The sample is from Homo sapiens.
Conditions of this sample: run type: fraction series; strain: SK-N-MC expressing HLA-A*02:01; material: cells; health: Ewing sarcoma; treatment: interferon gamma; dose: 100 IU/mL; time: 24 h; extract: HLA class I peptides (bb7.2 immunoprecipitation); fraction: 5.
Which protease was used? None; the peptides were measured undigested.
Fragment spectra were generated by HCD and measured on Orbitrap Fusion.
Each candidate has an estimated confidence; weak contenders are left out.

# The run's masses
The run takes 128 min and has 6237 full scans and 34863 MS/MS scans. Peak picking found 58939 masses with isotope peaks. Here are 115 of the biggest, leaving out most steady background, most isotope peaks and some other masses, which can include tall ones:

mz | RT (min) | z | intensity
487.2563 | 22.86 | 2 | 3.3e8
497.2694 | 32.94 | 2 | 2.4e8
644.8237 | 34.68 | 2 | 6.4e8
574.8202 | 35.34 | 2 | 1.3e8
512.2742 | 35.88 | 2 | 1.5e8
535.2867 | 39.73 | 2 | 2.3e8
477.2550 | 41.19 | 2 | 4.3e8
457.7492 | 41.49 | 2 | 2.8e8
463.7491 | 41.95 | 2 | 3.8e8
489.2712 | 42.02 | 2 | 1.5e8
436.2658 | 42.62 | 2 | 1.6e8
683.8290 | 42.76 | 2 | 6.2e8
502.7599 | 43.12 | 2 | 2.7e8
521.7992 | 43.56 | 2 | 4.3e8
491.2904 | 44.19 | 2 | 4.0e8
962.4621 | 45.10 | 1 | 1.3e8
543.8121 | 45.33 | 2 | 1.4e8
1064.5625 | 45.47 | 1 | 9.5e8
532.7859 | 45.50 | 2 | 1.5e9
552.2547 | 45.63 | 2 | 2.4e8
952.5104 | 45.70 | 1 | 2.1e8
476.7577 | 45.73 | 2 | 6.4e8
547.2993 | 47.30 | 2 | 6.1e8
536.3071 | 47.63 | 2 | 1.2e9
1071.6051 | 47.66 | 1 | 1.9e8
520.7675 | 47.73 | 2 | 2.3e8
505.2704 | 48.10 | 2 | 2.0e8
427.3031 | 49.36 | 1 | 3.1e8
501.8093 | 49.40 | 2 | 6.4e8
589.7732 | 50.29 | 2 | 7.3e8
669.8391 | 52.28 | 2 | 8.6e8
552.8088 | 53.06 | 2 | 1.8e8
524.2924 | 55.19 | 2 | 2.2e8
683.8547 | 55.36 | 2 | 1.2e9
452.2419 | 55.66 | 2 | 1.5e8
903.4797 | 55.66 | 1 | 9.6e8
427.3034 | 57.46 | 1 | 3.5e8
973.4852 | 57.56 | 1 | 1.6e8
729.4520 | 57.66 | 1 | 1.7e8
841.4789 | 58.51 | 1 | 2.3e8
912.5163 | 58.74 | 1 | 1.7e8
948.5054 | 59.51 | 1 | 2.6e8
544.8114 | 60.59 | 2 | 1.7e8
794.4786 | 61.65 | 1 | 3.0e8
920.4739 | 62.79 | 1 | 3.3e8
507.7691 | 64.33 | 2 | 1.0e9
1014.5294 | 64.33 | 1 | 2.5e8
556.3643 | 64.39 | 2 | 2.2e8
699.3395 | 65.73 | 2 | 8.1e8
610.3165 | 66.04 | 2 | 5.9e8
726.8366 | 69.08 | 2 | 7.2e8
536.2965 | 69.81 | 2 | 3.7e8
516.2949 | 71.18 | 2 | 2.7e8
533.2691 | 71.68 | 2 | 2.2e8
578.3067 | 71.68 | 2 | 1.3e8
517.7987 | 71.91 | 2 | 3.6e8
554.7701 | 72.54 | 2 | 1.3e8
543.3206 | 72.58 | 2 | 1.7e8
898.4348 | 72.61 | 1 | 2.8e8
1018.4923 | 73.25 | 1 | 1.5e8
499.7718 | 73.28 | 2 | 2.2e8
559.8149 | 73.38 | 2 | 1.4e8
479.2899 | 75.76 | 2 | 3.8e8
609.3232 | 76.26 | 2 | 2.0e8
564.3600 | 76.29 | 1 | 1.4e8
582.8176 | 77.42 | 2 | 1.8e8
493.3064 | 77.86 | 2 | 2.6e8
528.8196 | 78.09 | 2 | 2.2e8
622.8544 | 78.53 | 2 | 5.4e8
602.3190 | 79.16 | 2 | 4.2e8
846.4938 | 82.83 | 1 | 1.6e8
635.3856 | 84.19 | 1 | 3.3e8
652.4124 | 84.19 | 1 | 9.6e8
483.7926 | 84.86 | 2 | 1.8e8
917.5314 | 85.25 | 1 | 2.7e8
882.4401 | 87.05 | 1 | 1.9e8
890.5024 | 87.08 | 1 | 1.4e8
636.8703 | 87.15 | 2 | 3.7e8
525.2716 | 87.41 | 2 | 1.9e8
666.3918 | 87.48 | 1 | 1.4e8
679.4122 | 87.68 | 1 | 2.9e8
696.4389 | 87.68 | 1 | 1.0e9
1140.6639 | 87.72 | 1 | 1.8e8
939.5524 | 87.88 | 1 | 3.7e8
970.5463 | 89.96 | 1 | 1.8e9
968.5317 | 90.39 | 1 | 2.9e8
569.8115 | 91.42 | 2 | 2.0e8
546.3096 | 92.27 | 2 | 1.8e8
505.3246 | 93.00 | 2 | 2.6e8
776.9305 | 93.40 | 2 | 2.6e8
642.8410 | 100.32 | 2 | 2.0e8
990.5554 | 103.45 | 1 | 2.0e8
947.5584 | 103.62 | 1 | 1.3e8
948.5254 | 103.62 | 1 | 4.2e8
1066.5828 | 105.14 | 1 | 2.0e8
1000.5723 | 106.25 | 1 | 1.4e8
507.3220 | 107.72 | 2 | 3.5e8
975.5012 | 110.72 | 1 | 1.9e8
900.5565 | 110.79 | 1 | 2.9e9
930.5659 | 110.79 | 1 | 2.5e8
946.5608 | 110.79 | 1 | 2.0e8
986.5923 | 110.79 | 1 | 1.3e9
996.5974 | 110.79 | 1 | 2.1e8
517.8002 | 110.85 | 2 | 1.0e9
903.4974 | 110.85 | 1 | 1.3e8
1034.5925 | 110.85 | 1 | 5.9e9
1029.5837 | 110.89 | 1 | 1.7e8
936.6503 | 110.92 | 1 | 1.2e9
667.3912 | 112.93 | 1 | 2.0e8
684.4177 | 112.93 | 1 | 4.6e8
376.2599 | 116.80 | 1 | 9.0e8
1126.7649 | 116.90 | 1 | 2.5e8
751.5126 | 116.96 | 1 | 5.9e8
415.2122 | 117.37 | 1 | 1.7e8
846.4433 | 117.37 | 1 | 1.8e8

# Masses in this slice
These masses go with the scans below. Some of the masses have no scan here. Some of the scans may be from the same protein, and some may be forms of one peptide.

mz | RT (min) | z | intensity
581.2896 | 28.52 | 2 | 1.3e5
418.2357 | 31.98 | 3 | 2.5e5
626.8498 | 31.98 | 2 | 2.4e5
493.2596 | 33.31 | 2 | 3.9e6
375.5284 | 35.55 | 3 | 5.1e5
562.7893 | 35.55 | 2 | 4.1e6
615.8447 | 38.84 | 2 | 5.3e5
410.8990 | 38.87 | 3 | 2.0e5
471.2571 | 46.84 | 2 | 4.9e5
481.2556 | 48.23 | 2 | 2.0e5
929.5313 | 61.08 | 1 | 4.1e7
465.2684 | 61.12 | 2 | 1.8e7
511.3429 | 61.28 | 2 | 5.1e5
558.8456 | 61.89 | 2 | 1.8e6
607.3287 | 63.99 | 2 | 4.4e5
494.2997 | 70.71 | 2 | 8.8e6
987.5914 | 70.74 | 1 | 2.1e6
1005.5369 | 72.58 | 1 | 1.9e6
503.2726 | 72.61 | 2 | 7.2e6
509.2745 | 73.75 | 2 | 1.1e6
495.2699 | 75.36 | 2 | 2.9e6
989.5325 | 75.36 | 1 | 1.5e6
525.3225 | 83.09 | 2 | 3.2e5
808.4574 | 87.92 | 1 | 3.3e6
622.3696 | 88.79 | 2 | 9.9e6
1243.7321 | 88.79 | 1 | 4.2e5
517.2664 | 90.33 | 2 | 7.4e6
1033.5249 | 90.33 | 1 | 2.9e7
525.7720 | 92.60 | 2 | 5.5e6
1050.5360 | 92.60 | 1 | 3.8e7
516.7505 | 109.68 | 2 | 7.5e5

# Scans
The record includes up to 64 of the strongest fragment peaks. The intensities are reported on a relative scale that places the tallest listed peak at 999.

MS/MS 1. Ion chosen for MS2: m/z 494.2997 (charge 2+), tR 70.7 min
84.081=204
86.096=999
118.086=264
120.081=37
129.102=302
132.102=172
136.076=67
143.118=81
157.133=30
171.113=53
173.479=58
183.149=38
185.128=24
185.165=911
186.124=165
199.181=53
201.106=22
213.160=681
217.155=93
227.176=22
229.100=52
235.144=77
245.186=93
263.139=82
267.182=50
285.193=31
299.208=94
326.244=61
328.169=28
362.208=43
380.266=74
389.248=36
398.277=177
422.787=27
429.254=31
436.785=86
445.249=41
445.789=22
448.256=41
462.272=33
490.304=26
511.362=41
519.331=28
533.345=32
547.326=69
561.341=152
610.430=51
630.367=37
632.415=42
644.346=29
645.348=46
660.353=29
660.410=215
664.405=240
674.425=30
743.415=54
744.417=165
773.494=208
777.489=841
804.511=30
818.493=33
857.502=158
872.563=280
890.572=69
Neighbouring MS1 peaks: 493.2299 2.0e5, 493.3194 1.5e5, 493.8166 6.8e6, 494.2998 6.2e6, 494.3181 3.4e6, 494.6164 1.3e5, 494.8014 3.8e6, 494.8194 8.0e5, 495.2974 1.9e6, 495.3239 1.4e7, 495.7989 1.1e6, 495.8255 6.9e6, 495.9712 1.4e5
Rank 1: DVVIGKMLI
Reliability: 99%
Could also be: none in contention
Source protein: Probable ATP-dependent RNA helicase DHX34 (DHX34, Q14147)
Explained peaks:
* 132.102 = y1
* 245.186 = y2
* 561.341 = y5
* 674.425 = y6
* 773.494 = y7
* 872.563 = y8
* 436.785 = y8²⁺
* 743.415 = b7
* 227.176 = y2-H2O
* 299.208 = int IGK
* 398.277 = int VIGK
* 84.081 = K-NH3 immonium
* 86.096 = L/I immonium

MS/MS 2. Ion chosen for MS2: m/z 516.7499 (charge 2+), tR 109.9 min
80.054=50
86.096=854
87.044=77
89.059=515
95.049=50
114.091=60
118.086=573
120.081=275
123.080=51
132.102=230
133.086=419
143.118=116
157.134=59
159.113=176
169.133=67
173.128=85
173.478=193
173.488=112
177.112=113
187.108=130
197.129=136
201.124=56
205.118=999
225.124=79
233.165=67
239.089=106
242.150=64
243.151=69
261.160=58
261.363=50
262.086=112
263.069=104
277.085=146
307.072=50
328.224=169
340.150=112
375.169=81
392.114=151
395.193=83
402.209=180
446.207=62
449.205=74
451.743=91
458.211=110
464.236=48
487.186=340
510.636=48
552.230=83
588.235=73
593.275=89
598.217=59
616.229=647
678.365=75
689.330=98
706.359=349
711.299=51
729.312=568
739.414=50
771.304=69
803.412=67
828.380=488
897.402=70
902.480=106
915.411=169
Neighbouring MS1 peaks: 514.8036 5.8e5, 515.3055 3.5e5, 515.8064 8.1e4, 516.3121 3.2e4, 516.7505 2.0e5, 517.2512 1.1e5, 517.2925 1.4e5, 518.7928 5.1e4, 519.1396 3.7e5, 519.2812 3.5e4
Rank 1: [Gln->pyro-Glu]-QLDM[Oxidation]ELVSV
Reliability: 99%
Could also be: none in contention
Source protein: REST corepressor 1 (RCOR1, Q9UKL0)
Explained peaks:
* 118.086 = y1
* 205.118 = y2
* 225.124 = b2
* 340.150 = b3
* 487.186 = b4
* 616.229 = b5
* 729.312 = b6
* 828.380 = b7
* 915.411 = b8
* 187.108 = y2-H2O
* 552.230 = b5-CH4SO
* 598.217 = b5-H2O
* 711.299 = b6-H2O
* 897.402 = b8-H2O
* 197.129 = a2
* 588.235 = a5
* 263.069 = int DM[Oxidation]
* 277.085 = int M[Oxidation]E
* 392.114 = int DM[Oxidation]E
* 86.096 = L/I immonium
Probable co-eluting peptide: NM[Oxidation]LAFIPVL, 2+, precursor 517.29. Ions: y1 132.102, b2 262.086, y3 328.224, b3 375.169, b4 446.207, b5 593.275, b6 706.359, b7 803.412, b8 902.480

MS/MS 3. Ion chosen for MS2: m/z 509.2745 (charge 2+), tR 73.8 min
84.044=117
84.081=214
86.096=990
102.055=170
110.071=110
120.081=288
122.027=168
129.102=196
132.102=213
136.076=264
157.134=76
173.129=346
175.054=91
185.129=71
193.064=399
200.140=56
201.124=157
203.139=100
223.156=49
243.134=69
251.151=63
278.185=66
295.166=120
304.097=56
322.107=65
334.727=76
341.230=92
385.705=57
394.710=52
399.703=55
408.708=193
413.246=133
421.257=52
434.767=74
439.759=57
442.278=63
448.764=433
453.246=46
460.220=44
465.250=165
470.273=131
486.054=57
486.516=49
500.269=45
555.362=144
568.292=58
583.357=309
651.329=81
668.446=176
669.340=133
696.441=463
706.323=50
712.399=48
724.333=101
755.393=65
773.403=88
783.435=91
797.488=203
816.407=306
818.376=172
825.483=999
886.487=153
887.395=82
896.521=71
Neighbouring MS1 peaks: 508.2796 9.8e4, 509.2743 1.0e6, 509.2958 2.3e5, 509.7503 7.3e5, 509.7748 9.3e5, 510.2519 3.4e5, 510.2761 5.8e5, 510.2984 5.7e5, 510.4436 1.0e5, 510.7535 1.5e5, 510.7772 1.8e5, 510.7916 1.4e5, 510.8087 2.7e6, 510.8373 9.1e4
Rank 1: ALRELLEAC
Reliability: 99%
Could also be: none in contention
Source protein: Poly [ADP-ribose] polymerase tankyrase-1 (TNKS, O95271)
Explained peaks:
* 122.027 = y1
* 193.064 = y2
* 322.107 = y3
* 185.129 = b2
* 341.230 = b3
* 470.273 = b4
* 583.357 = b5
* 696.441 = b6
* 825.483 = b7
* 413.246 = b7²⁺
* 896.521 = b8
* 448.764 = b8²⁺
* 175.054 = y2-H2O
* 304.097 = y3-H2O
* 453.246 = b4-NH3
* 439.759 = b8-H2O²⁺
* 157.134 = a2
* 442.278 = a4
* 555.362 = a5
* 668.446 = a6
* 797.488 = a7
* 500.269 = precursor-H2O²⁺
* 243.134 = int EL
* 84.044 = E-H2O immonium
* 86.096 = L/I immonium
* 102.055 = E immonium

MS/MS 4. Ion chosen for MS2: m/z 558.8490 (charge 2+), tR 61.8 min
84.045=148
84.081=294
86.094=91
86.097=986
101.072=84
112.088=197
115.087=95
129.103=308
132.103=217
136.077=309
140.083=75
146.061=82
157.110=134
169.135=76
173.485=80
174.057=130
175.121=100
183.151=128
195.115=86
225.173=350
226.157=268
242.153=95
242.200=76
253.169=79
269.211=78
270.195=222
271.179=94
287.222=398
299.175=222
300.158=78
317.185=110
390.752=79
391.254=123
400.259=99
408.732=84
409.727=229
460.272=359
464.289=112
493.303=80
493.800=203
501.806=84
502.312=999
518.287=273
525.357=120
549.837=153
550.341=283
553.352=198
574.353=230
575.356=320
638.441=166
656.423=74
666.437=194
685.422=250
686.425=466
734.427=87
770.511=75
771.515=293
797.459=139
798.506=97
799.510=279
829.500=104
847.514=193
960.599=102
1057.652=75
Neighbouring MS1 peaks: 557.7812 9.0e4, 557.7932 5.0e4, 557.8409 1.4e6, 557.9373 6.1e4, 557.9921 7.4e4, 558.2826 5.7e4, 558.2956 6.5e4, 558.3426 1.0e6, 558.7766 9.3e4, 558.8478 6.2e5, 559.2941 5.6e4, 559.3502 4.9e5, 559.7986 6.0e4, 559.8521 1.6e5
Rank 1: RLSPVLYRL
Reliability: 99%
Could also be: none in contention
Source protein: Immunoglobulin superfamily member 3 (IGSF3, O75054)
Explained peaks:
* 132.103 = y1
* 847.514 = y7
* 960.599 = y8
* 270.195 = b2
* 553.352 = b5
* 666.437 = b6
* 829.500 = b7
* 493.303 = b8²⁺
* 271.179 = y2-NH3
* 253.169 = b2-NH3
* 242.200 = a2
* 525.357 = a5
* 638.441 = a6
* 550.341 = precursor-NH3²⁺
* 86.097 = L/I immonium
* 112.088 = R-NH3 immonium
* 136.077 = Y immonium

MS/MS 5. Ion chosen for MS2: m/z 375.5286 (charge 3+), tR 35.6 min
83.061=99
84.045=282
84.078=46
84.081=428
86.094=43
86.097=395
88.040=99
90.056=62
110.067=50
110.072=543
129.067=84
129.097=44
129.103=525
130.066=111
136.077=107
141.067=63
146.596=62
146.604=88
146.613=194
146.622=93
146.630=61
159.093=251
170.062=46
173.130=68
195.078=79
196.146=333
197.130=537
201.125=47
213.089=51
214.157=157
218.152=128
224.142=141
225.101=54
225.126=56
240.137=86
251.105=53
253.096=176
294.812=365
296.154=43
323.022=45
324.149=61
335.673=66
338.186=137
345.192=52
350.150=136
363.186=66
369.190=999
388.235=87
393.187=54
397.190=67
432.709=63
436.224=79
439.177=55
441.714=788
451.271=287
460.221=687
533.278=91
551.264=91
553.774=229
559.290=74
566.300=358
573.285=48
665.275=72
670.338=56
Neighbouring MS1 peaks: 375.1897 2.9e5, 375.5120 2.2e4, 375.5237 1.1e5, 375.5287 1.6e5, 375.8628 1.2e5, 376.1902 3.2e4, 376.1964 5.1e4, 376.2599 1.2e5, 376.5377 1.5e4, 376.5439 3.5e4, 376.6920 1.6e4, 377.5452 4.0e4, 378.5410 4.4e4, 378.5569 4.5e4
Rank 1: RTSDVDYRL
Reliability: 98%
Could also be: none in contention
Source protein: Poly [ADP-ribose] polymerase tankyrase-1 (TNKS, O95271)
Explained peaks:
* 451.271 = y3
* 566.300 = y4
* 345.192 = b3
* 460.221 = b4
* 559.290 = b5
* 86.097 = L/I immonium
* 88.040 = D immonium
* 136.077 = Y immonium

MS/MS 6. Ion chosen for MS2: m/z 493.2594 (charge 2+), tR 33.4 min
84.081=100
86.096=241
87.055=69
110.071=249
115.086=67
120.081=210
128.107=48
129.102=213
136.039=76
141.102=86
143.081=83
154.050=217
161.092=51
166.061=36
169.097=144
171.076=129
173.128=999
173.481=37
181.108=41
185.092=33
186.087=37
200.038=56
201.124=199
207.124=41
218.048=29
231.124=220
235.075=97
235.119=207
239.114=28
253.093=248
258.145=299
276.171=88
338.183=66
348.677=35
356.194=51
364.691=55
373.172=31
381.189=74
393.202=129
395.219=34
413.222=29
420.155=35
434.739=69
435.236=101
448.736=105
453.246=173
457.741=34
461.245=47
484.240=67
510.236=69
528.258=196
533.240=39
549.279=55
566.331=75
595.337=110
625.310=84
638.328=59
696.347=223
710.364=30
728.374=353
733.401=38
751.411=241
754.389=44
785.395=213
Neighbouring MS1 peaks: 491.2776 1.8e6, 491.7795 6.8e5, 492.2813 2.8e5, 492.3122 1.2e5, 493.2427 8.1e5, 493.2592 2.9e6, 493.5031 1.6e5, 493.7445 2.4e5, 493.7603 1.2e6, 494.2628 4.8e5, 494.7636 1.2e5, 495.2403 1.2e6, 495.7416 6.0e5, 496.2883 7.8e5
Rank 1: SLFKHDPAA
Reliability: 99%
Could also be: none in contention
Source protein: Junction plakoglobin (JUP, P14923)
Explained peaks:
* 161.092 = y2
* 258.145 = y3
* 373.172 = y4
* 510.236 = y5
* 638.328 = y6
* 785.395 = y7
* 393.202 = y7²⁺
* 201.124 = b2
* 728.374 = b6
* 364.691 = b6²⁺
* 448.736 = b8²⁺
* 143.081 = y2-H2O
* 595.337 = b5-H2O
* 710.364 = b6-H2O
* 173.128 = a2
* 141.102 = int PA-CO
* 169.097 = int PA
* 253.093 = int HD
* 276.171 = int FK
* 381.189 = int KHD
* 528.258 = int FKHD
* 84.081 = K-NH3 immonium
* 86.096 = L/I immonium
* 110.071 = H immonium
* 120.081 = F immonium
Probable co-eluting peptide: SM[Oxidation]GQLPHTV, 2+, precursor 493.24. Ions: b2 235.075, y3 356.194, b4 420.155, y4 453.246, b5 533.240, y5 566.331, y7 751.411

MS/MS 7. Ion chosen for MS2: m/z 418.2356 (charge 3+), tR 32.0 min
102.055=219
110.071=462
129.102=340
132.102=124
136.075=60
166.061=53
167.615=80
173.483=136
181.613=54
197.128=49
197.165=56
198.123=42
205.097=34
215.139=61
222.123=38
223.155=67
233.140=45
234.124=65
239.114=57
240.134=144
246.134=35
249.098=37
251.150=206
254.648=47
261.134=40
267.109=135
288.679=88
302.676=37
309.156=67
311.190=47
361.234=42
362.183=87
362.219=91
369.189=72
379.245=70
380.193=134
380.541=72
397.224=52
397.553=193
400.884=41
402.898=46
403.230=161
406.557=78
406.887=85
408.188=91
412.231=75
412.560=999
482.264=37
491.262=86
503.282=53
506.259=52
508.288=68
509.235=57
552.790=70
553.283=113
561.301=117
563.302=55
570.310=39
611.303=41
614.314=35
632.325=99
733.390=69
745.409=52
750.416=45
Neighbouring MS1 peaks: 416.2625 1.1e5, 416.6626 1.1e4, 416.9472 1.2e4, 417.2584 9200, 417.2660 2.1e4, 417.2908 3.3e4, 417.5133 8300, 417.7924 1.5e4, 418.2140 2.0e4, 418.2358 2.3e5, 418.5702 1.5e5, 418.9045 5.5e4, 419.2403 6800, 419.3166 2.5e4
Rank 1: KLHELEKENL
Reliability: 99%
Could also be: none in contention
Source protein: Girdin (CCDC88A, Q3V6T2)
Explained peaks:
* 132.102 = y1
* 503.282 = y4
* 632.325 = y5
* 745.409 = y6
* 506.259 = y8²⁺
* 379.245 = b3
* 508.288 = b4
* 254.648 = b4²⁺
* 311.190 = b5²⁺
* 750.416 = b6
* 561.301 = b9²⁺
* 614.314 = y5-H2O
* 361.234 = b3-H2O
* 362.219 = b3-NH3
* 181.613 = b3-NH3²⁺
* 491.262 = b4-NH3
* 246.134 = b4-NH3²⁺
* 302.676 = b5-NH3²⁺
* 733.390 = b6-NH3
* 552.790 = b9-NH3²⁺
* 412.231 = precursor-H2O³⁺
* 412.560 = precursor-NH3³⁺
* 223.155 = int LH-CO
* 239.114 = int HE-CO
* 249.098 = int HE-H2O
* 251.150 = int LH
* 267.109 = int HE
* 362.183 = int LHE-H2O
* 380.193 = int LHE
* 509.235 = int HELE
* 102.055 = E immonium
* 110.071 = H immonium

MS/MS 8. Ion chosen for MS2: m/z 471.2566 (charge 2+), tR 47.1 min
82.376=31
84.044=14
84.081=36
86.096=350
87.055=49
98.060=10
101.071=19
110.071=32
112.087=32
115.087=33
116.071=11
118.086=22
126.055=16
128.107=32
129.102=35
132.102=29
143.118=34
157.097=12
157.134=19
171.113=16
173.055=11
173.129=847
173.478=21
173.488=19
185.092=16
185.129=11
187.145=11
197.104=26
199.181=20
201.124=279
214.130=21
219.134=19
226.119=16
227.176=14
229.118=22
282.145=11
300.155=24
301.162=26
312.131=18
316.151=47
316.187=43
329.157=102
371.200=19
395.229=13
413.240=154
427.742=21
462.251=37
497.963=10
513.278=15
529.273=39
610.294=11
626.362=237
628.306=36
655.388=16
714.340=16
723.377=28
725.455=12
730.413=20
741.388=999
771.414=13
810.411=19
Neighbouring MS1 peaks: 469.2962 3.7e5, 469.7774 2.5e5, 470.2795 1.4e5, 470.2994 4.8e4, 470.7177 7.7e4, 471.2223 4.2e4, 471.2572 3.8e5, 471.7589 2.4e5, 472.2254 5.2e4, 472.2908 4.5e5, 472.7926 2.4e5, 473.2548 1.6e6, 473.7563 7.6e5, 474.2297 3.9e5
Rank 1: SLDGRPPSL
Reliability: 99%
Could also be: none in contention
Source protein: CDK5 and ABL1 enzyme substrate 2 (CABLES2, Q9BTV7)
Explained peaks:
* 132.102 = y1
* 219.134 = y2
* 316.187 = y3
* 413.240 = y4
* 626.362 = y6
* 741.388 = y7
* 371.200 = y7²⁺
* 427.742 = y8²⁺
* 201.124 = b2
* 316.151 = b3
* 529.273 = b5
* 723.377 = b7
* 810.411 = b8
* 395.229 = y4-H2O
* 173.129 = a2
* 462.251 = precursor-H2O²⁺
* 157.097 = int PS-CO
* 173.055 = int DG
* 185.092 = int PS
* 214.130 = int GR
* 229.118 = int LD
* 282.145 = int PPS
* 329.157 = int DGR
* 86.096 = L/I immonium
* 112.087 = R-NH3 immonium

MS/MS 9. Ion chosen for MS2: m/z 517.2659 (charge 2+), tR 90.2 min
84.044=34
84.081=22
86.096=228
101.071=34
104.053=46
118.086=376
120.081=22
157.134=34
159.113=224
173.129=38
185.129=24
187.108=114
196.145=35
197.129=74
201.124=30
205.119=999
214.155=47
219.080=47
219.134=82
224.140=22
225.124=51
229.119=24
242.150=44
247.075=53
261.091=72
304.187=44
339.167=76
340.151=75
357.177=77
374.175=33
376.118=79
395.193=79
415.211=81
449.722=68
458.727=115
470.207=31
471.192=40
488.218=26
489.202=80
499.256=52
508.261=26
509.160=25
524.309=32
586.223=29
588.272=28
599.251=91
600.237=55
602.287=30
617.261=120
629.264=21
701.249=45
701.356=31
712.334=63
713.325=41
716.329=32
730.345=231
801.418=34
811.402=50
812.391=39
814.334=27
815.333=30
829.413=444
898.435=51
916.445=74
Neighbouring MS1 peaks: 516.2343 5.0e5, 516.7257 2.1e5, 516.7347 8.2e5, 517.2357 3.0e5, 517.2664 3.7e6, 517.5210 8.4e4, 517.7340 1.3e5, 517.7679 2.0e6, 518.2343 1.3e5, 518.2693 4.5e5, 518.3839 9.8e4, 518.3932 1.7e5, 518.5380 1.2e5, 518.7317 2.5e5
Relative to scan 2, the neutral mass is about 1.03 Da heavier. Recurring here: scan 2's y1 and y2. Moved by the same mass: that scan's b4 to 488.218, b5 to 617.261, b6 to 730.345, b7 to 829.413, b8 to 916.445.
Rank 1: QLDMELVSV
Reliability: 99%
Could also be: none in contention
Source protein: REST corepressor 1 (RCOR1, Q9UKL0)
Explained peaks:
* 118.086 = y1
* 205.119 = y2
* 304.187 = y3
* 242.150 = b2
* 357.177 = b3
* 488.218 = b4
* 617.261 = b5
* 730.345 = b6
* 829.413 = b7
* 916.445 = b8
* 187.108 = y2-H2O
* 224.140 = b2-H2O
* 225.124 = b2-NH3
* 339.167 = b3-H2O
* 340.151 = b3-NH3
* 470.207 = b4-H2O
* 471.192 = b4-NH3
* 599.251 = b5-H2O
* 600.237 = b5-NH3
* 712.334 = b6-H2O
* 713.325 = b6-NH3
* 811.402 = b7-H2O
* 812.391 = b7-NH3
* 898.435 = b8-H2O
* 101.071 = a1
* 214.155 = a2
* 801.418 = a7
* 508.261 = precursor-H2O²⁺
* 201.124 = int LD-CO
* 219.080 = int DM-CO
* 229.119 = int LD
* 247.075 = int DM
* 261.091 = int ME
* 374.175 = int MEL
* 376.118 = int DME
* 489.202 = int LDME
* 84.044 = E-H2O immonium
* 86.096 = L/I immonium
* 104.053 = M immonium

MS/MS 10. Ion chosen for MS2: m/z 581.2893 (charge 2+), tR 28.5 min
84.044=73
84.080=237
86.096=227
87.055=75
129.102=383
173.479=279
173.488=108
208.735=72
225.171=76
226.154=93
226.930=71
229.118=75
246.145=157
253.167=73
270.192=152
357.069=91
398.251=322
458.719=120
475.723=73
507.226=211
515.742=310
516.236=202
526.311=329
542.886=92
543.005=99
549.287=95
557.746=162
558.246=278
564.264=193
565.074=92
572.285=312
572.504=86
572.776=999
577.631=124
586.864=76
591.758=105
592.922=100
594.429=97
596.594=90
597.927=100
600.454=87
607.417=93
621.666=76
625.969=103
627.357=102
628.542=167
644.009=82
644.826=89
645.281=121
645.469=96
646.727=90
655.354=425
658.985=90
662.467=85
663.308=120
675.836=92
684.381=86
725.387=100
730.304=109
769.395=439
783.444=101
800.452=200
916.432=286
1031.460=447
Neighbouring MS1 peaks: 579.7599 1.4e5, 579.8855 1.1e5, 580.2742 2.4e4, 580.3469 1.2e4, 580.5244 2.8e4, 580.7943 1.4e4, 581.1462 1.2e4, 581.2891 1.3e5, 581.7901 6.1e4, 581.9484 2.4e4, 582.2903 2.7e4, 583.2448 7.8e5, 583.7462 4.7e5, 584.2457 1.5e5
Rank 1: RLQQENM[Oxidation]NL
Reliability: 99%
Could also be: none in contention
Source protein: Girdin (CCDC88A, Q3V6T2)
Explained peaks:
* 246.145 = y2
* 507.226 = y4
* 270.192 = b2
* 398.251 = b3
* 526.311 = b4
* 655.354 = b5
* 769.395 = b6
* 916.432 = b7
* 458.719 = b7²⁺
* 515.742 = b8²⁺
* 229.118 = y2-NH3
* 253.167 = b2-NH3
* 627.357 = a5
* 549.287 = precursor-CH4SO²⁺
* 572.285 = precursor-H2O²⁺
* 572.776 = precursor-NH3²⁺
* 84.044 = E-H2O immonium
* 86.096 = L/I immonium
* 87.055 = N immonium

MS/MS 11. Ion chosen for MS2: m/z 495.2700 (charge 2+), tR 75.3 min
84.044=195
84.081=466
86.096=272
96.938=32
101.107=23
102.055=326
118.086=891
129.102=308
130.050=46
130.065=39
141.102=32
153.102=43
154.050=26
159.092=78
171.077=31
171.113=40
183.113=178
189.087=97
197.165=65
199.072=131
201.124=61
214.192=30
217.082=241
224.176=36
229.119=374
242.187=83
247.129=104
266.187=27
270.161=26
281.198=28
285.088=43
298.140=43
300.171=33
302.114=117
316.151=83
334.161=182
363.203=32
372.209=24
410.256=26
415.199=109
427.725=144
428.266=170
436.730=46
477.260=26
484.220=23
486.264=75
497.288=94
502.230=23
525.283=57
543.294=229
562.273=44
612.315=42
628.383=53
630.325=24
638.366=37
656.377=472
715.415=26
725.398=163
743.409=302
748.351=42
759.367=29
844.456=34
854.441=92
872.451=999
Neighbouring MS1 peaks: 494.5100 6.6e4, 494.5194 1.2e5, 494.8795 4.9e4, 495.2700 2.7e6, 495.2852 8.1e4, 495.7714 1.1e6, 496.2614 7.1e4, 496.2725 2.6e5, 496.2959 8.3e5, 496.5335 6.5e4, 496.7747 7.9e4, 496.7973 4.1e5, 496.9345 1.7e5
Rank 1: KLWDISEV
Reliability: 99%
Could also be: none in contention
Source protein: Retinol dehydrogenase 14 (RDH14, Q9HBH5)
Explained peaks:
* 118.086 = y1
* 247.129 = y2
* 334.161 = y3
* 562.273 = y5
* 748.351 = y6
* 242.187 = b2
* 428.266 = b3
* 543.294 = b4
* 656.377 = b5
* 743.409 = b6
* 372.209 = b6²⁺
* 872.451 = b7
* 436.730 = b7²⁺
* 229.119 = y2-H2O
* 316.151 = y3-H2O
* 224.176 = b2-H2O
* 410.256 = b3-H2O
* 525.283 = b4-H2O
* 638.366 = b5-H2O
* 725.398 = b6-H2O
* 363.203 = b6-H2O²⁺
* 854.441 = b7-H2O
* 427.725 = b7-H2O²⁺
* 101.107 = a1
* 214.192 = a2
* 628.383 = a5
* 715.415 = a6
* 844.456 = a7
* 486.264 = precursor-H2O²⁺
* 183.113 = int IS-H2O
* 189.087 = int SE-CO
* 199.072 = int SE-H2O
* 201.124 = int IS
* 217.082 = int SE
* 300.171 = int LW
* 302.114 = int WD
* 415.199 = int LWD
* 502.230 = int WDIS
* 84.044 = E-H2O immonium
* 84.081 = K-NH3 immonium
* 86.096 = L/I immonium
* 102.055 = E immonium
* 159.092 = W immonium

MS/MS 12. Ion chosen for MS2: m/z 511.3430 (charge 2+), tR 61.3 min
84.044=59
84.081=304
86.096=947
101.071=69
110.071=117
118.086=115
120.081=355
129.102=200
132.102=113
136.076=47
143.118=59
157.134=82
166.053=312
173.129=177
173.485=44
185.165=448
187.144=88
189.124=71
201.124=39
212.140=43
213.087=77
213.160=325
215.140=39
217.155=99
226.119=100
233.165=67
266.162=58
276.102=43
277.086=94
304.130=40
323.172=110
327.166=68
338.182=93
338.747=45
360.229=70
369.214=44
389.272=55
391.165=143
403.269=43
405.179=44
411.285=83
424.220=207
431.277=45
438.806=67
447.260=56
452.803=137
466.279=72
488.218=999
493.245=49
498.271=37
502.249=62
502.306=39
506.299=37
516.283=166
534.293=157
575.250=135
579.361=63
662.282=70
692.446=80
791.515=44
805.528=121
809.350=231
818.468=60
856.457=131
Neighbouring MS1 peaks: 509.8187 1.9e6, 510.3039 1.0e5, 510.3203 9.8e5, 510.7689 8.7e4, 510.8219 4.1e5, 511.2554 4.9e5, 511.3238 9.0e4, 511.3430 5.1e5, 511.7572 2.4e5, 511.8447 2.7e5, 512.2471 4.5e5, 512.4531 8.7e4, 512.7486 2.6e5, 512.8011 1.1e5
Rank 1: TVHKLLIVV
Reliability: 99%
Could also be: none in contention
Source protein: 26S proteasome non-ATPase regulatory subunit 3 (PSMD3, O43242)
Explained peaks:
* 118.086 = y1
* 217.155 = y2
* 411.285 = y7²⁺
* 201.124 = b2
* 338.182 = b3
* 466.279 = b4
* 579.361 = b5
* 692.446 = b6
* 805.528 = b7
* 403.269 = b7²⁺
* 452.803 = b8²⁺
* 173.129 = a2
* 84.081 = K-NH3 immonium
* 86.096 = L/I immonium
* 110.071 = H immonium
Probable co-eluting peptide: VLFSSPPQM[Oxidation], 2+, precursor 511.26. Ions: y1 166.053, b2 213.160, b3 360.229, y3 391.165, b4 447.260, y4 488.218, b5 534.293, y5 575.250, y6 662.282, y7 809.350, b8 856.457

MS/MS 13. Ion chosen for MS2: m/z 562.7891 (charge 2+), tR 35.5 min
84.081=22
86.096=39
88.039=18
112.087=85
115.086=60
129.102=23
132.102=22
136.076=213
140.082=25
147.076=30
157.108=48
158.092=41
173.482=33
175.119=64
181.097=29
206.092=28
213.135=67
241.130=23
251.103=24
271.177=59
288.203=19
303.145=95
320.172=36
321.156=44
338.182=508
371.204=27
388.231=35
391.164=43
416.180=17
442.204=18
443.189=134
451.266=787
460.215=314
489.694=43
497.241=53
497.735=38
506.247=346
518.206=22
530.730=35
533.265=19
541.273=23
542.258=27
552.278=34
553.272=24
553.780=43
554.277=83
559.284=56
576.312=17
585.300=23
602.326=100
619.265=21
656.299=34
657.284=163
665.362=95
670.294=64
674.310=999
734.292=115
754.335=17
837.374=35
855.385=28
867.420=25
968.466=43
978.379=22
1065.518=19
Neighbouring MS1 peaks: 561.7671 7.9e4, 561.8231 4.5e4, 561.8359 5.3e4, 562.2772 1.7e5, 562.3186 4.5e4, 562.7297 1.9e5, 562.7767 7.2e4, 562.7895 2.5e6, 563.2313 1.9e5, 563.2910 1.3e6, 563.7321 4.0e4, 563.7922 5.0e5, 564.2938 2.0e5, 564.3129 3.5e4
The same neutral mass as scan 5, at another charge and at about the same time. The peaks in common include that scan's b4, b5 and y3.
Rank 1: RTSDVDYRL
Reliability: 99%
Could also be: none in contention
Source protein: Poly [ADP-ribose] polymerase tankyrase-1 (TNKS, O95271)
Explained peaks:
* 132.102 = y1
* 288.203 = y2
* 451.266 = y3
* 665.362 = y5
* 867.420 = y7
* 968.466 = y8
* 460.215 = b4
* 559.284 = b5
* 674.310 = b6
* 837.374 = b7
* 497.241 = b8²⁺
* 271.177 = y2-NH3
* 241.130 = b2-NH3
* 442.204 = b4-H2O
* 443.189 = b4-NH3
* 541.273 = b5-H2O
* 542.258 = b5-NH3
* 656.299 = b6-H2O
* 657.284 = b6-NH3
* 553.780 = precursor-H2O²⁺
* 554.277 = precursor-NH3²⁺
* 320.172 = int YR
* 86.096 = L/I immonium
* 88.039 = D immonium
* 112.087 = R-NH3 immonium
* 136.076 = Y immonium

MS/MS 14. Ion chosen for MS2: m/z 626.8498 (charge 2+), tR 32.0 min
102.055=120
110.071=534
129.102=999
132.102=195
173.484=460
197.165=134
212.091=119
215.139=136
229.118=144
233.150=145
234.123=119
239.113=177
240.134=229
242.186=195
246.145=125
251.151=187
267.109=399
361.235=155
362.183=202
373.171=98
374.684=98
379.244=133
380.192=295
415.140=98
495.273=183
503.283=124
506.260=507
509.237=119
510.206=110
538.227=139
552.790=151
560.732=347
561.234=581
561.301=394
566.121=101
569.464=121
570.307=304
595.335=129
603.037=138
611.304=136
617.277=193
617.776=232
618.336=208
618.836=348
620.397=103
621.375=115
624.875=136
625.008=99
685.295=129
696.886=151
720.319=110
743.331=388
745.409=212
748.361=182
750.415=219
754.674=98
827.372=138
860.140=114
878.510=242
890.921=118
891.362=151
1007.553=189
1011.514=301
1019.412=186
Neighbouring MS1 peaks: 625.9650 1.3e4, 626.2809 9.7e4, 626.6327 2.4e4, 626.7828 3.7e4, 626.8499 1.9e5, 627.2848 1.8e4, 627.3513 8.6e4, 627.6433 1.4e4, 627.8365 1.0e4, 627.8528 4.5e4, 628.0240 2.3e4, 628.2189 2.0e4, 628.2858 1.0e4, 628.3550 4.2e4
The same neutral mass as scan 7, in a different charge state and at about the same time. Shared peaks include that scan's b3, b6, b9²⁺, y1, y4, y6 and y8²⁺.
Rank 1: KLHELEKENL
Reliability: 99%
Could also be: none in contention
Source protein: Girdin (CCDC88A, Q3V6T2)
Explained peaks:
* 132.102 = y1
* 246.145 = y2
* 503.283 = y4
* 745.409 = y6
* 1011.514 = y8
* 506.260 = y8²⁺
* 242.186 = b2
* 379.244 = b3
* 621.375 = b5
* 750.415 = b6
* 878.510 = b7
* 1007.553 = b8
* 561.301 = b9²⁺
* 229.118 = y2-NH3
* 361.235 = b3-H2O
* 495.273 = b8-H2O²⁺
* 552.790 = b9-NH3²⁺
* 618.336 = precursor-NH3²⁺
* 362.183 = int LHE-H2O
* 380.192 = int LHE
* 509.237 = int HELE
* 102.055 = E immonium
* 110.071 = H immonium

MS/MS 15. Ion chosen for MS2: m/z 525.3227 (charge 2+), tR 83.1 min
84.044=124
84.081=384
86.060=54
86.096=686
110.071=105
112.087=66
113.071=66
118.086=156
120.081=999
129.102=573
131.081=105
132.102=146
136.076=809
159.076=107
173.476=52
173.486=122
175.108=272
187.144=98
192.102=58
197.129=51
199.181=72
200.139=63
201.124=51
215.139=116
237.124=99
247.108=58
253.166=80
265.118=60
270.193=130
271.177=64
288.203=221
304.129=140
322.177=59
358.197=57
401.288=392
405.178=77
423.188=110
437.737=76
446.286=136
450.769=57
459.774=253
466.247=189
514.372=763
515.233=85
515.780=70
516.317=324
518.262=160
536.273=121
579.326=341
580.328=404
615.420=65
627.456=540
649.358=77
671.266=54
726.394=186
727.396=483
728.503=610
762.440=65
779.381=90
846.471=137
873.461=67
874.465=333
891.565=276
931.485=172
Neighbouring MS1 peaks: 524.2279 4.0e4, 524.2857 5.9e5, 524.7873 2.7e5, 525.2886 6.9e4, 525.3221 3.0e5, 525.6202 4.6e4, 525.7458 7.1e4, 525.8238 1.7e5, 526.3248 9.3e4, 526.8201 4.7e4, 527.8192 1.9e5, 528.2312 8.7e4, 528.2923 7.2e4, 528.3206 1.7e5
Rank 1: GTYTLIIRL
Reliability: 99%
Could also be: none in contention
Source protein: 26S proteasome non-ATPase regulatory subunit 3 (PSMD3, O43242)
Explained peaks:
* 132.102 = y1
* 288.203 = y2
* 401.288 = y3
* 514.372 = y4
* 627.456 = y5
* 728.503 = y6
* 891.565 = y7
* 446.286 = y7²⁺
* 159.076 = b2
* 423.188 = b4
* 536.273 = b5
* 649.358 = b6
* 762.440 = b7
* 459.774 = b8²⁺
* 271.177 = y2-NH3
* 304.129 = b3-H2O
* 405.178 = b4-H2O
* 518.262 = b5-H2O
* 450.769 = b8-H2O²⁺
* 131.081 = a2
* 516.317 = precursor-H2O²⁺
* 187.144 = int TL-CO
* 197.129 = int TL-H2O
* 215.139 = int TL
* 237.124 = int TY-CO
* 247.108 = int TY-H2O
* 265.118 = int TY
* 86.096 = L/I immonium
* 112.087 = R-NH3 immonium
* 136.076 = Y immonium
Probable co-eluting peptide: RLPPDFFGV, 2+, precursor 524.29. Ions: y1 118.086, y2 175.108, b2 270.193, y3 322.177, b5 579.326, b6 726.394, b7 873.461

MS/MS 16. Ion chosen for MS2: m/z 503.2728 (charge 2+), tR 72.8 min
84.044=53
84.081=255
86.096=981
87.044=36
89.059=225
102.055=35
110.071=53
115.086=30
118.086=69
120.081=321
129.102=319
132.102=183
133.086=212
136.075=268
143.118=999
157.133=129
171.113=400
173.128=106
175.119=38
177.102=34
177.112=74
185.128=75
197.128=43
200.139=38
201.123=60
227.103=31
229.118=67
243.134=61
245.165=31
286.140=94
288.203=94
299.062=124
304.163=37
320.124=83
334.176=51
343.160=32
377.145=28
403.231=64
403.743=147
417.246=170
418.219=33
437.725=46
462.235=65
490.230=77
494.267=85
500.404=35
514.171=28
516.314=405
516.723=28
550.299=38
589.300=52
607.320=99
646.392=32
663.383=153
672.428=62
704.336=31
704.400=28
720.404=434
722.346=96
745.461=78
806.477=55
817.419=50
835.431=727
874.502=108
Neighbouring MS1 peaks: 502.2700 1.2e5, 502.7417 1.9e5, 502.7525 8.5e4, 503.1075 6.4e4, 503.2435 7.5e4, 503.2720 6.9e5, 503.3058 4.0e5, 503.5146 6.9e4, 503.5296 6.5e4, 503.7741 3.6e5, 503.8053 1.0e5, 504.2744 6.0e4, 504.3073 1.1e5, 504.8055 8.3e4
Rank 1: GLDGFVERI
Reliability: 99%
Could also be: none in contention
Source protein: Pyridoxal-dependent decarboxylase domain-containing protein 1 (PDXDC1, Q6P996) (or a close relative)
Explained peaks:
* 132.102 = y1
* 288.203 = y2
* 417.246 = y3
* 516.314 = y4
* 663.383 = y5
* 720.404 = y6
* 835.431 = y7
* 418.219 = y7²⁺
* 171.113 = b2
* 286.140 = b3
* 343.160 = b4
* 490.230 = b5
* 589.300 = b6
* 437.725 = b8²⁺
* 817.419 = y7-H2O
* 143.118 = a2
* 462.235 = a5
* 494.267 = precursor-H2O²⁺
* 201.123 = int LD-CO
* 229.118 = int LD
* 320.124 = int DGF
* 84.044 = E-H2O immonium
* 86.096 = L/I immonium
* 102.055 = E immonium
* 120.081 = F immonium

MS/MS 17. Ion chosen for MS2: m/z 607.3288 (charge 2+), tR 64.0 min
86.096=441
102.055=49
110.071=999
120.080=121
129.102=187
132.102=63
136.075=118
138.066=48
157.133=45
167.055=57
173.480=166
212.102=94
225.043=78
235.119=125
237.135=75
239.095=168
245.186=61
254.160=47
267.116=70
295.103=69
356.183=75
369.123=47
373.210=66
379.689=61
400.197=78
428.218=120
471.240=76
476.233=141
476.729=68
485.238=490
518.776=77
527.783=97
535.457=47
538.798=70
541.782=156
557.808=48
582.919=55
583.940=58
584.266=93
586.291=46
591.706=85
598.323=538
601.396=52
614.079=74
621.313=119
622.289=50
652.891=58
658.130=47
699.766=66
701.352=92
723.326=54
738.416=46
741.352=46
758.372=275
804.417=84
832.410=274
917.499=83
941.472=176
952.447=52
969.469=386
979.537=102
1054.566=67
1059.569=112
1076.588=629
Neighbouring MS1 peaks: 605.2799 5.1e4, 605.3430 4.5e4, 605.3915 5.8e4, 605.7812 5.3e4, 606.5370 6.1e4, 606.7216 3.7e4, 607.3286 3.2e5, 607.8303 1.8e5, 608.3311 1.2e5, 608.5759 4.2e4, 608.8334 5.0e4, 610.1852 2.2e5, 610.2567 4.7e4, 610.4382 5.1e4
Rank 1: HPRYFGPNLL
Reliability: 99%
Could also be: none in contention
Source protein: DNA-directed RNA polymerase II subunit RPB7 (POLR2G, P62487)
Explained peaks:
* 132.102 = y1
* 245.186 = y2
* 979.537 = y8
* 1076.588 = y9
* 538.798 = y9²⁺
* 235.119 = b2
* 701.352 = b5
* 758.372 = b6
* 379.689 = b6²⁺
* 428.218 = b7²⁺
* 969.469 = b8
* 485.238 = b8²⁺
* 541.782 = b9²⁺
* 1059.569 = y9-NH3
* 373.210 = b3-H2O
* 741.352 = b6-NH3
* 952.447 = b8-NH3
* 476.233 = b8-H2O²⁺
* 476.729 = b8-NH3²⁺
* 941.472 = a8
* 598.323 = precursor-H2O²⁺
* 212.102 = int PN
* 254.160 = int PR
* 621.313 = int PRYFG
* 86.096 = L/I immonium
* 110.071 = H immonium
* 120.080 = F immonium
* 136.075 = Y immonium

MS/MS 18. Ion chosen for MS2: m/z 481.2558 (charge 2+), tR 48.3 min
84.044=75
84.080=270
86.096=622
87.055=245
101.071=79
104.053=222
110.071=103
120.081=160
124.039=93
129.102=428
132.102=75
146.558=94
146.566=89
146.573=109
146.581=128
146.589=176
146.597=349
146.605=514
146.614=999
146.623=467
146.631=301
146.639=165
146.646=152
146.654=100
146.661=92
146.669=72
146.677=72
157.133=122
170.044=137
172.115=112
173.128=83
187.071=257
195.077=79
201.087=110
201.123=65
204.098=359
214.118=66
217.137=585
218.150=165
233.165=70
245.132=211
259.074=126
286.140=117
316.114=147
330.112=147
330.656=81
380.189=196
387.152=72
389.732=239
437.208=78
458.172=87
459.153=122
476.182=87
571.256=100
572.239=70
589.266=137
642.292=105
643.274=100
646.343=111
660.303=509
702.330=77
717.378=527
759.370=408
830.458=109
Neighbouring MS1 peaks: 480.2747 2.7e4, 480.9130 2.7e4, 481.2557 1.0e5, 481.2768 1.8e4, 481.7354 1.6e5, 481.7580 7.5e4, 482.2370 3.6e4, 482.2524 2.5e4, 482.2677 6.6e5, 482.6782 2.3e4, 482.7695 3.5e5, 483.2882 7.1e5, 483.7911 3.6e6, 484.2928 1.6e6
Rank 1: MLAEDAIKA
Reliability: 98%
Could also be: none in contention
Source protein: Iron-sulfur cluster assembly enzyme ISCU (ISCU, Q9H1K1)
Explained peaks:
* 218.150 = y2
* 646.343 = y6
* 717.378 = y7
* 830.458 = y8
* 245.132 = b2
* 201.123 = y2-NH3
* 217.137 = a2
* 316.114 = int AED
* 387.152 = int AEDA
* 84.044 = E-H2O immonium
* 84.080 = K-NH3 immonium
* 86.096 = L/I immonium
* 104.053 = M immonium

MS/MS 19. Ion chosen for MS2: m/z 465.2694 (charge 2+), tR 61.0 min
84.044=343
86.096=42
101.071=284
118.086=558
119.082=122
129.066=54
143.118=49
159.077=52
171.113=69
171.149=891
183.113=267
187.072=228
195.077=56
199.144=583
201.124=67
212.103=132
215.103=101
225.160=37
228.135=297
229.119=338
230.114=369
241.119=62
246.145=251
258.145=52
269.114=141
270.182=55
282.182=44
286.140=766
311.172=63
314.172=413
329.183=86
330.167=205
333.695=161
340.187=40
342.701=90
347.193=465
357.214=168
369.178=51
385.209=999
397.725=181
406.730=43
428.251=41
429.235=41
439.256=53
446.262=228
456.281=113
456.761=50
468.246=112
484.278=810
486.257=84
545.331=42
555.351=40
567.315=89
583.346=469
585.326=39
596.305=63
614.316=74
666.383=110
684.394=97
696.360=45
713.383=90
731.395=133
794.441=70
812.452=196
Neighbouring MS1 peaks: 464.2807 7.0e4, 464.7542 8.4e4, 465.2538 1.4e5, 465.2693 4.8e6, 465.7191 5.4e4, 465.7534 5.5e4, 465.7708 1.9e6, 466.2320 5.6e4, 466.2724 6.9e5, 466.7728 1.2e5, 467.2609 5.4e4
Rank 1: VVDAVVTQV
Reliability: 99%
Could also be: none in contention
Source protein: DNA-directed RNA polymerase II subunit RPB7 (POLR2G, P62487)
Explained peaks:
* 118.086 = y1
* 246.145 = y2
* 347.193 = y3
* 446.262 = y4
* 545.331 = y5
* 731.395 = y7
* 199.144 = b2
* 314.172 = b3
* 385.209 = b4
* 484.278 = b5
* 583.346 = b6
* 684.394 = b7
* 812.452 = b8
* 228.135 = y2-H2O
* 229.119 = y2-NH3
* 329.183 = y3-H2O
* 330.167 = y3-NH3
* 428.251 = y4-H2O
* 429.235 = y4-NH3
* 713.383 = y7-H2O
* 666.383 = b7-H2O
* 794.441 = b8-H2O
* 171.149 = a2
* 357.214 = a4
* 456.281 = a5
* 555.351 = a6
* 456.761 = precursor-NH3²⁺
* 143.118 = int AV-CO
* 159.077 = int DA-CO
* 171.113 = int AV
* 183.113 = int VT-H2O
* 187.072 = int DA
* 201.124 = int VT
* 212.103 = int TQ-H2O
* 215.103 = int VD
* 230.114 = int TQ
* 270.182 = int AVV
* 286.140 = int VDA
* 84.044 = Q-NH3 immonium
* 101.071 = Q immonium

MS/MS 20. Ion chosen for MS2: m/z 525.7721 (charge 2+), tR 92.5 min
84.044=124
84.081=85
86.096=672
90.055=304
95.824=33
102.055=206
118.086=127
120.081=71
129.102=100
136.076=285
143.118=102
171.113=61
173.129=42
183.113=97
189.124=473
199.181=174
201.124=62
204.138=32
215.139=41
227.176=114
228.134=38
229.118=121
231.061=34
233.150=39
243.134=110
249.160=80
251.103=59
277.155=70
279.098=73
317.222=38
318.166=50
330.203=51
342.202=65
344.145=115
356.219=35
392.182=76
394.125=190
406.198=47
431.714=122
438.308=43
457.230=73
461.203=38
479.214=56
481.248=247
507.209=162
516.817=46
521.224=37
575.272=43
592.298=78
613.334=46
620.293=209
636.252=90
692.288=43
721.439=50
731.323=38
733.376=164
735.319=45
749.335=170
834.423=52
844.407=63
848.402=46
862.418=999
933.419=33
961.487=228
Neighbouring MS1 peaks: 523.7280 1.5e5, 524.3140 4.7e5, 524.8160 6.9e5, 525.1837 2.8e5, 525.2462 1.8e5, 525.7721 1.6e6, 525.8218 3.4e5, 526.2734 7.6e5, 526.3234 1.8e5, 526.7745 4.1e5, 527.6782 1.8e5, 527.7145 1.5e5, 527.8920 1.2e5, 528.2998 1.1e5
Rank 1: LLDDYLEVA
Reliability: 99%
Could also be: none in contention
Source protein: Cyclic AMP-dependent transcription factor ATF-4 (ATF4, P18848)
Explained peaks:
* 90.055 = y1
* 189.124 = y2
* 318.166 = y3
* 227.176 = b2
* 342.202 = b3
* 457.230 = b4
* 620.293 = b5
* 733.376 = b6
* 862.418 = b7
* 961.487 = b8
* 171.113 = y2-H2O
* 844.407 = b7-H2O
* 199.181 = a2
* 592.298 = a5
* 834.423 = a7
* 201.124 = int LD-CO
* 215.139 = int LE-CO
* 229.118 = int LD
* 231.061 = int DD
* 243.134 = int LE
* 249.160 = int YL-CO
* 251.103 = int DY-CO
* 277.155 = int YL
* 279.098 = int DY
* 344.145 = int LDD
* 392.182 = int DYL
* 394.125 = int DDY
* 406.198 = int YLE
* 507.209 = int LDDY
* 521.224 = int DYLE
* 84.044 = E-H2O immonium
* 86.096 = L/I immonium
* 102.055 = E immonium
* 136.076 = Y immonium

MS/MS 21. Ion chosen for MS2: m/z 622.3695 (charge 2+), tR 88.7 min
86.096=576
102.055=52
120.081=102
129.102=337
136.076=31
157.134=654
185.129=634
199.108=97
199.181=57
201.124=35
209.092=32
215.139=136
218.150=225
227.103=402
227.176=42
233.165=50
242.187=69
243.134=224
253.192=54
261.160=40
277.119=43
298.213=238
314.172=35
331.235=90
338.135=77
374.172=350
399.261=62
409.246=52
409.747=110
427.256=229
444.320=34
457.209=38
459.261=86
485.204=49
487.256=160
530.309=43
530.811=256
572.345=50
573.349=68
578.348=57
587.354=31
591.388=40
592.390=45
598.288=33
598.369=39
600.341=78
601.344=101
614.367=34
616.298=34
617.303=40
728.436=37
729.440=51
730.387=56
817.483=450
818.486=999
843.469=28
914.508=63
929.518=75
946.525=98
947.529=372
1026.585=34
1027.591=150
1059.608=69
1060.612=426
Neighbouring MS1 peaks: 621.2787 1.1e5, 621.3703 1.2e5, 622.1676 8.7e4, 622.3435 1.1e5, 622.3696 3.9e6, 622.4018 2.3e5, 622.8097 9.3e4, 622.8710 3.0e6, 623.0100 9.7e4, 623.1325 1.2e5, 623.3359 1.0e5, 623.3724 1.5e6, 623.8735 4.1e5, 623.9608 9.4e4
Rank 1: ALLEPEFILKA
Reliability: 99%
Could also be: none in contention
Source protein: Telomerase protein component 1 (TEP1, Q99973)
Explained peaks:
* 218.150 = y2
* 331.235 = y3
* 444.320 = y4
* 591.388 = y5
* 817.483 = y7
* 409.246 = y7²⁺
* 946.525 = y8
* 1059.608 = y9
* 530.309 = y9²⁺
* 185.129 = b2
* 298.213 = b3
* 427.256 = b4
* 1026.585 = b9
* 201.124 = y2-NH3
* 157.134 = a2
* 399.261 = a4
* 374.172 = int PEF
* 487.256 = int PEFI
* 600.341 = int PEFIL
* 728.436 = int PEFILK
* 86.096 = L/I immonium
* 102.055 = E immonium
* 120.081 = F immonium

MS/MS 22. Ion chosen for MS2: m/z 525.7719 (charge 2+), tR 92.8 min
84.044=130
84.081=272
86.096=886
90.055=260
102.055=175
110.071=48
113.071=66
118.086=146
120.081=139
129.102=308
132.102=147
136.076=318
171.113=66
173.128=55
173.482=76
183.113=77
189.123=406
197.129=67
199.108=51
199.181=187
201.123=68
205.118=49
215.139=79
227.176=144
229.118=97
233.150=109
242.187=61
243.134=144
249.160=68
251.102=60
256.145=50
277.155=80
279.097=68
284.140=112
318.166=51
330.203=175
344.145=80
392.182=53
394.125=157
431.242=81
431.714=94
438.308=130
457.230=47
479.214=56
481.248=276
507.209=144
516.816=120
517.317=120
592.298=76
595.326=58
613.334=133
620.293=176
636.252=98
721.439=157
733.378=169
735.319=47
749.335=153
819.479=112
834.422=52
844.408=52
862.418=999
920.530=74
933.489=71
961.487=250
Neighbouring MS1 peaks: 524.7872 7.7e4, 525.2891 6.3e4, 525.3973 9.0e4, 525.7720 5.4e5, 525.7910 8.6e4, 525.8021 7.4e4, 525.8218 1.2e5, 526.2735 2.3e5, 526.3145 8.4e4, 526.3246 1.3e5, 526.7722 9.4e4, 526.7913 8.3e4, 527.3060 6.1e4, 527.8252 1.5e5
The same precursor as scan 20 and at about the same time. The peaks in common include that scan's b4, b5, b6, b7, b8, y1, y2 and y3.
Rank 1: LLDDYLEVA
Reliability: 99%
Could also be: none in contention
Source protein: Cyclic AMP-dependent transcription factor ATF-4 (ATF4, P18848)
Explained peaks:
* 90.055 = y1
* 189.123 = y2
* 318.166 = y3
* 227.176 = b2
* 457.230 = b4
* 620.293 = b5
* 733.378 = b6
* 862.418 = b7
* 961.487 = b8
* 171.113 = y2-H2O
* 844.408 = b7-H2O
* 199.181 = a2
* 592.298 = a5
* 834.422 = a7
* 933.489 = a8
* 201.123 = int LD-CO
* 215.139 = int LE-CO
* 229.118 = int LD
* 243.134 = int LE
* 249.160 = int YL-CO
* 251.102 = int DY-CO
* 277.155 = int YL
* 279.097 = int DY
* 344.145 = int LDD
* 392.182 = int DYL
* 394.125 = int DDY
* 507.209 = int LDDY
* 84.044 = E-H2O immonium
* 86.096 = L/I immonium
* 102.055 = E immonium
* 136.076 = Y immonium

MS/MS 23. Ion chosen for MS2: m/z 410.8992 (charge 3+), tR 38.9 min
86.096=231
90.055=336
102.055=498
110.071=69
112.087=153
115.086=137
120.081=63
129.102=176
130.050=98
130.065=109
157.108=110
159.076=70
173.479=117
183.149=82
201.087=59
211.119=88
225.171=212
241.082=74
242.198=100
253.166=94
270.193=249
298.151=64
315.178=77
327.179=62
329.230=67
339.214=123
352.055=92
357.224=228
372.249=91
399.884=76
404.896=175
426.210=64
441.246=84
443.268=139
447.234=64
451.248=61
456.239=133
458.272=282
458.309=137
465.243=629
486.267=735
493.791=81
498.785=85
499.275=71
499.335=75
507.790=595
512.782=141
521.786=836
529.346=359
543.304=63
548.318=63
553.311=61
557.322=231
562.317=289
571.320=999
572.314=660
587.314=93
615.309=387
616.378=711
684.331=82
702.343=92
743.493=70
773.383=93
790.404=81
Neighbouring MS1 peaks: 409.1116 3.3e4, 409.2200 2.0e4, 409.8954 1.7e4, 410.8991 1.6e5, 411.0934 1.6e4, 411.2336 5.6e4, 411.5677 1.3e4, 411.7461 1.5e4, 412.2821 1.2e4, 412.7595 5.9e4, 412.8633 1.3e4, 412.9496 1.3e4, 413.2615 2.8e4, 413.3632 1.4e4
Rank 1: RLSEESARLVA
Reliability: 99%
Could also be: none in contention
Source protein: HEAT repeat-containing protein 5B (HEATR5B, Q9P2D3)
Explained peaks:
* 90.055 = y1
* 458.309 = y4
* 529.346 = y5
* 616.378 = y6
* 270.193 = b2
* 357.224 = b3
* 486.267 = b4
* 615.309 = b5
* 702.343 = b6
* 773.383 = b7
* 465.243 = b8²⁺
* 521.786 = b9²⁺
* 571.320 = b10²⁺
* 253.166 = b2-NH3
* 339.214 = b3-H2O
* 684.331 = b6-H2O
* 456.239 = b8-H2O²⁺
* 512.782 = b9-H2O²⁺
* 562.317 = b10-H2O²⁺
* 242.198 = a2
* 329.230 = a3
* 458.272 = a4
* 587.314 = a5
* 404.896 = precursor-H2O³⁺
* 159.076 = int SA
* 315.178 = int SAR
* 86.096 = L/I immonium
* 102.055 = E immonium
* 112.087 = R-NH3 immonium

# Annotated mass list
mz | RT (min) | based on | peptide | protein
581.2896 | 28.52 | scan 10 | RLQQENM[Oxidation]NL | CCDC88A
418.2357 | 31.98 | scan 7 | KLHELEKENL | CCDC88A
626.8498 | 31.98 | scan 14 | KLHELEKENL | CCDC88A
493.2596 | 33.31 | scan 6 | SLFKHDPAA | JUP
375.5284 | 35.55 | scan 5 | RTSDVDYRL | TNKS
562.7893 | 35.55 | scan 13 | RTSDVDYRL | TNKS
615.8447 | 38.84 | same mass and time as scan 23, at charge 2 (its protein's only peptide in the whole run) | RLSEESARLVA | HEATR5B (rests on one peptide)
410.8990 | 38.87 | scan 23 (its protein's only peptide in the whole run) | RLSEESARLVA | HEATR5B (rests on one peptide)
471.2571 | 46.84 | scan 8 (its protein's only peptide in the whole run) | SLDGRPPSL | CABLES2 (rests on one peptide)
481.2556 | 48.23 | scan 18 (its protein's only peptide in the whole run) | MLAEDAIKA | ISCU (rests on one peptide)
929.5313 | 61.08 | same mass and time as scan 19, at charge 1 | VVDAVVTQV | POLR2G
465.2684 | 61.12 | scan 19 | VVDAVVTQV | POLR2G
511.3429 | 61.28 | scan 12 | TVHKLLIVV | PSMD3
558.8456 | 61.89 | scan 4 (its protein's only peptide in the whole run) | RLSPVLYRL | IGSF3 (rests on one peptide)
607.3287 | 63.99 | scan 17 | HPRYFGPNLL | POLR2G
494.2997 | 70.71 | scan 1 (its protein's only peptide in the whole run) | DVVIGKMLI | DHX34 (rests on one peptide)
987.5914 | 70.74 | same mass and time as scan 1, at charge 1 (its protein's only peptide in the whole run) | DVVIGKMLI | DHX34 (rests on one peptide)
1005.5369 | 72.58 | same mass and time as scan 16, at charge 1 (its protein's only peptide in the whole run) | GLDGFVERI | PDXDC1 (or a close relative) (rests on one peptide)
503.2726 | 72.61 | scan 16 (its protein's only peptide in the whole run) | GLDGFVERI | PDXDC1 (or a close relative) (rests on one peptide)
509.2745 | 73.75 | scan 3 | ALRELLEAC | TNKS
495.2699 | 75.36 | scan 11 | KLWDISEV | RDH14
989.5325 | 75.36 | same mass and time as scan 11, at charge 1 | KLWDISEV | RDH14
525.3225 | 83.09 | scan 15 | GTYTLIIRL | PSMD3
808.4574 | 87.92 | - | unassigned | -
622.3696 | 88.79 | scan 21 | ALLEPEFILKA | TEP1
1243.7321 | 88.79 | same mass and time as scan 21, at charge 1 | ALLEPEFILKA | TEP1
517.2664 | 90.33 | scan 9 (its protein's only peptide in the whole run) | QLDMELVSV | RCOR1 (rests on one peptide)
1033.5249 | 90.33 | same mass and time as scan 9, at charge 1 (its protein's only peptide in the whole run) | QLDMELVSV | RCOR1 (rests on one peptide)
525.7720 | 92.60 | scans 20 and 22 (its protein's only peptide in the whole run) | LLDDYLEVA | ATF4 (rests on one peptide)
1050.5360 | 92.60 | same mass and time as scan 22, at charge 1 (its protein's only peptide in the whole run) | LLDDYLEVA | ATF4 (rests on one peptide)
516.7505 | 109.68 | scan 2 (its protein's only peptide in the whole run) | [Gln->pyro-Glu]-QLDM[Oxidation]ELVSV | RCOR1 (rests on one peptide)

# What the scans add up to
- Scans 3, 5 and 13: 2 peptides of Poly [ADP-ribose] polymerase tankyrase-1 (TNKS, O95271). These scans cover residues 182-190 and 646-654 of its 1327 residues.
- Scans 7, 10 and 14: 2 peptides of Girdin (CCDC88A, Q3V6T2). These scans cover residues 290-298 and 376-385 of its 1871 residues.
- Scans 12 and 15: 2 peptides of 26S proteasome non-ATPase regulatory subunit 3 (PSMD3, O43242). These scans cover residues 327-335 and 390-398 of its 534 residues.
- Scans 17 and 19: 2 peptides of DNA-directed RNA polymerase II subunit RPB7 (POLR2G, P62487). These scans cover residues 14-23 and 84-92 of its 172 residues.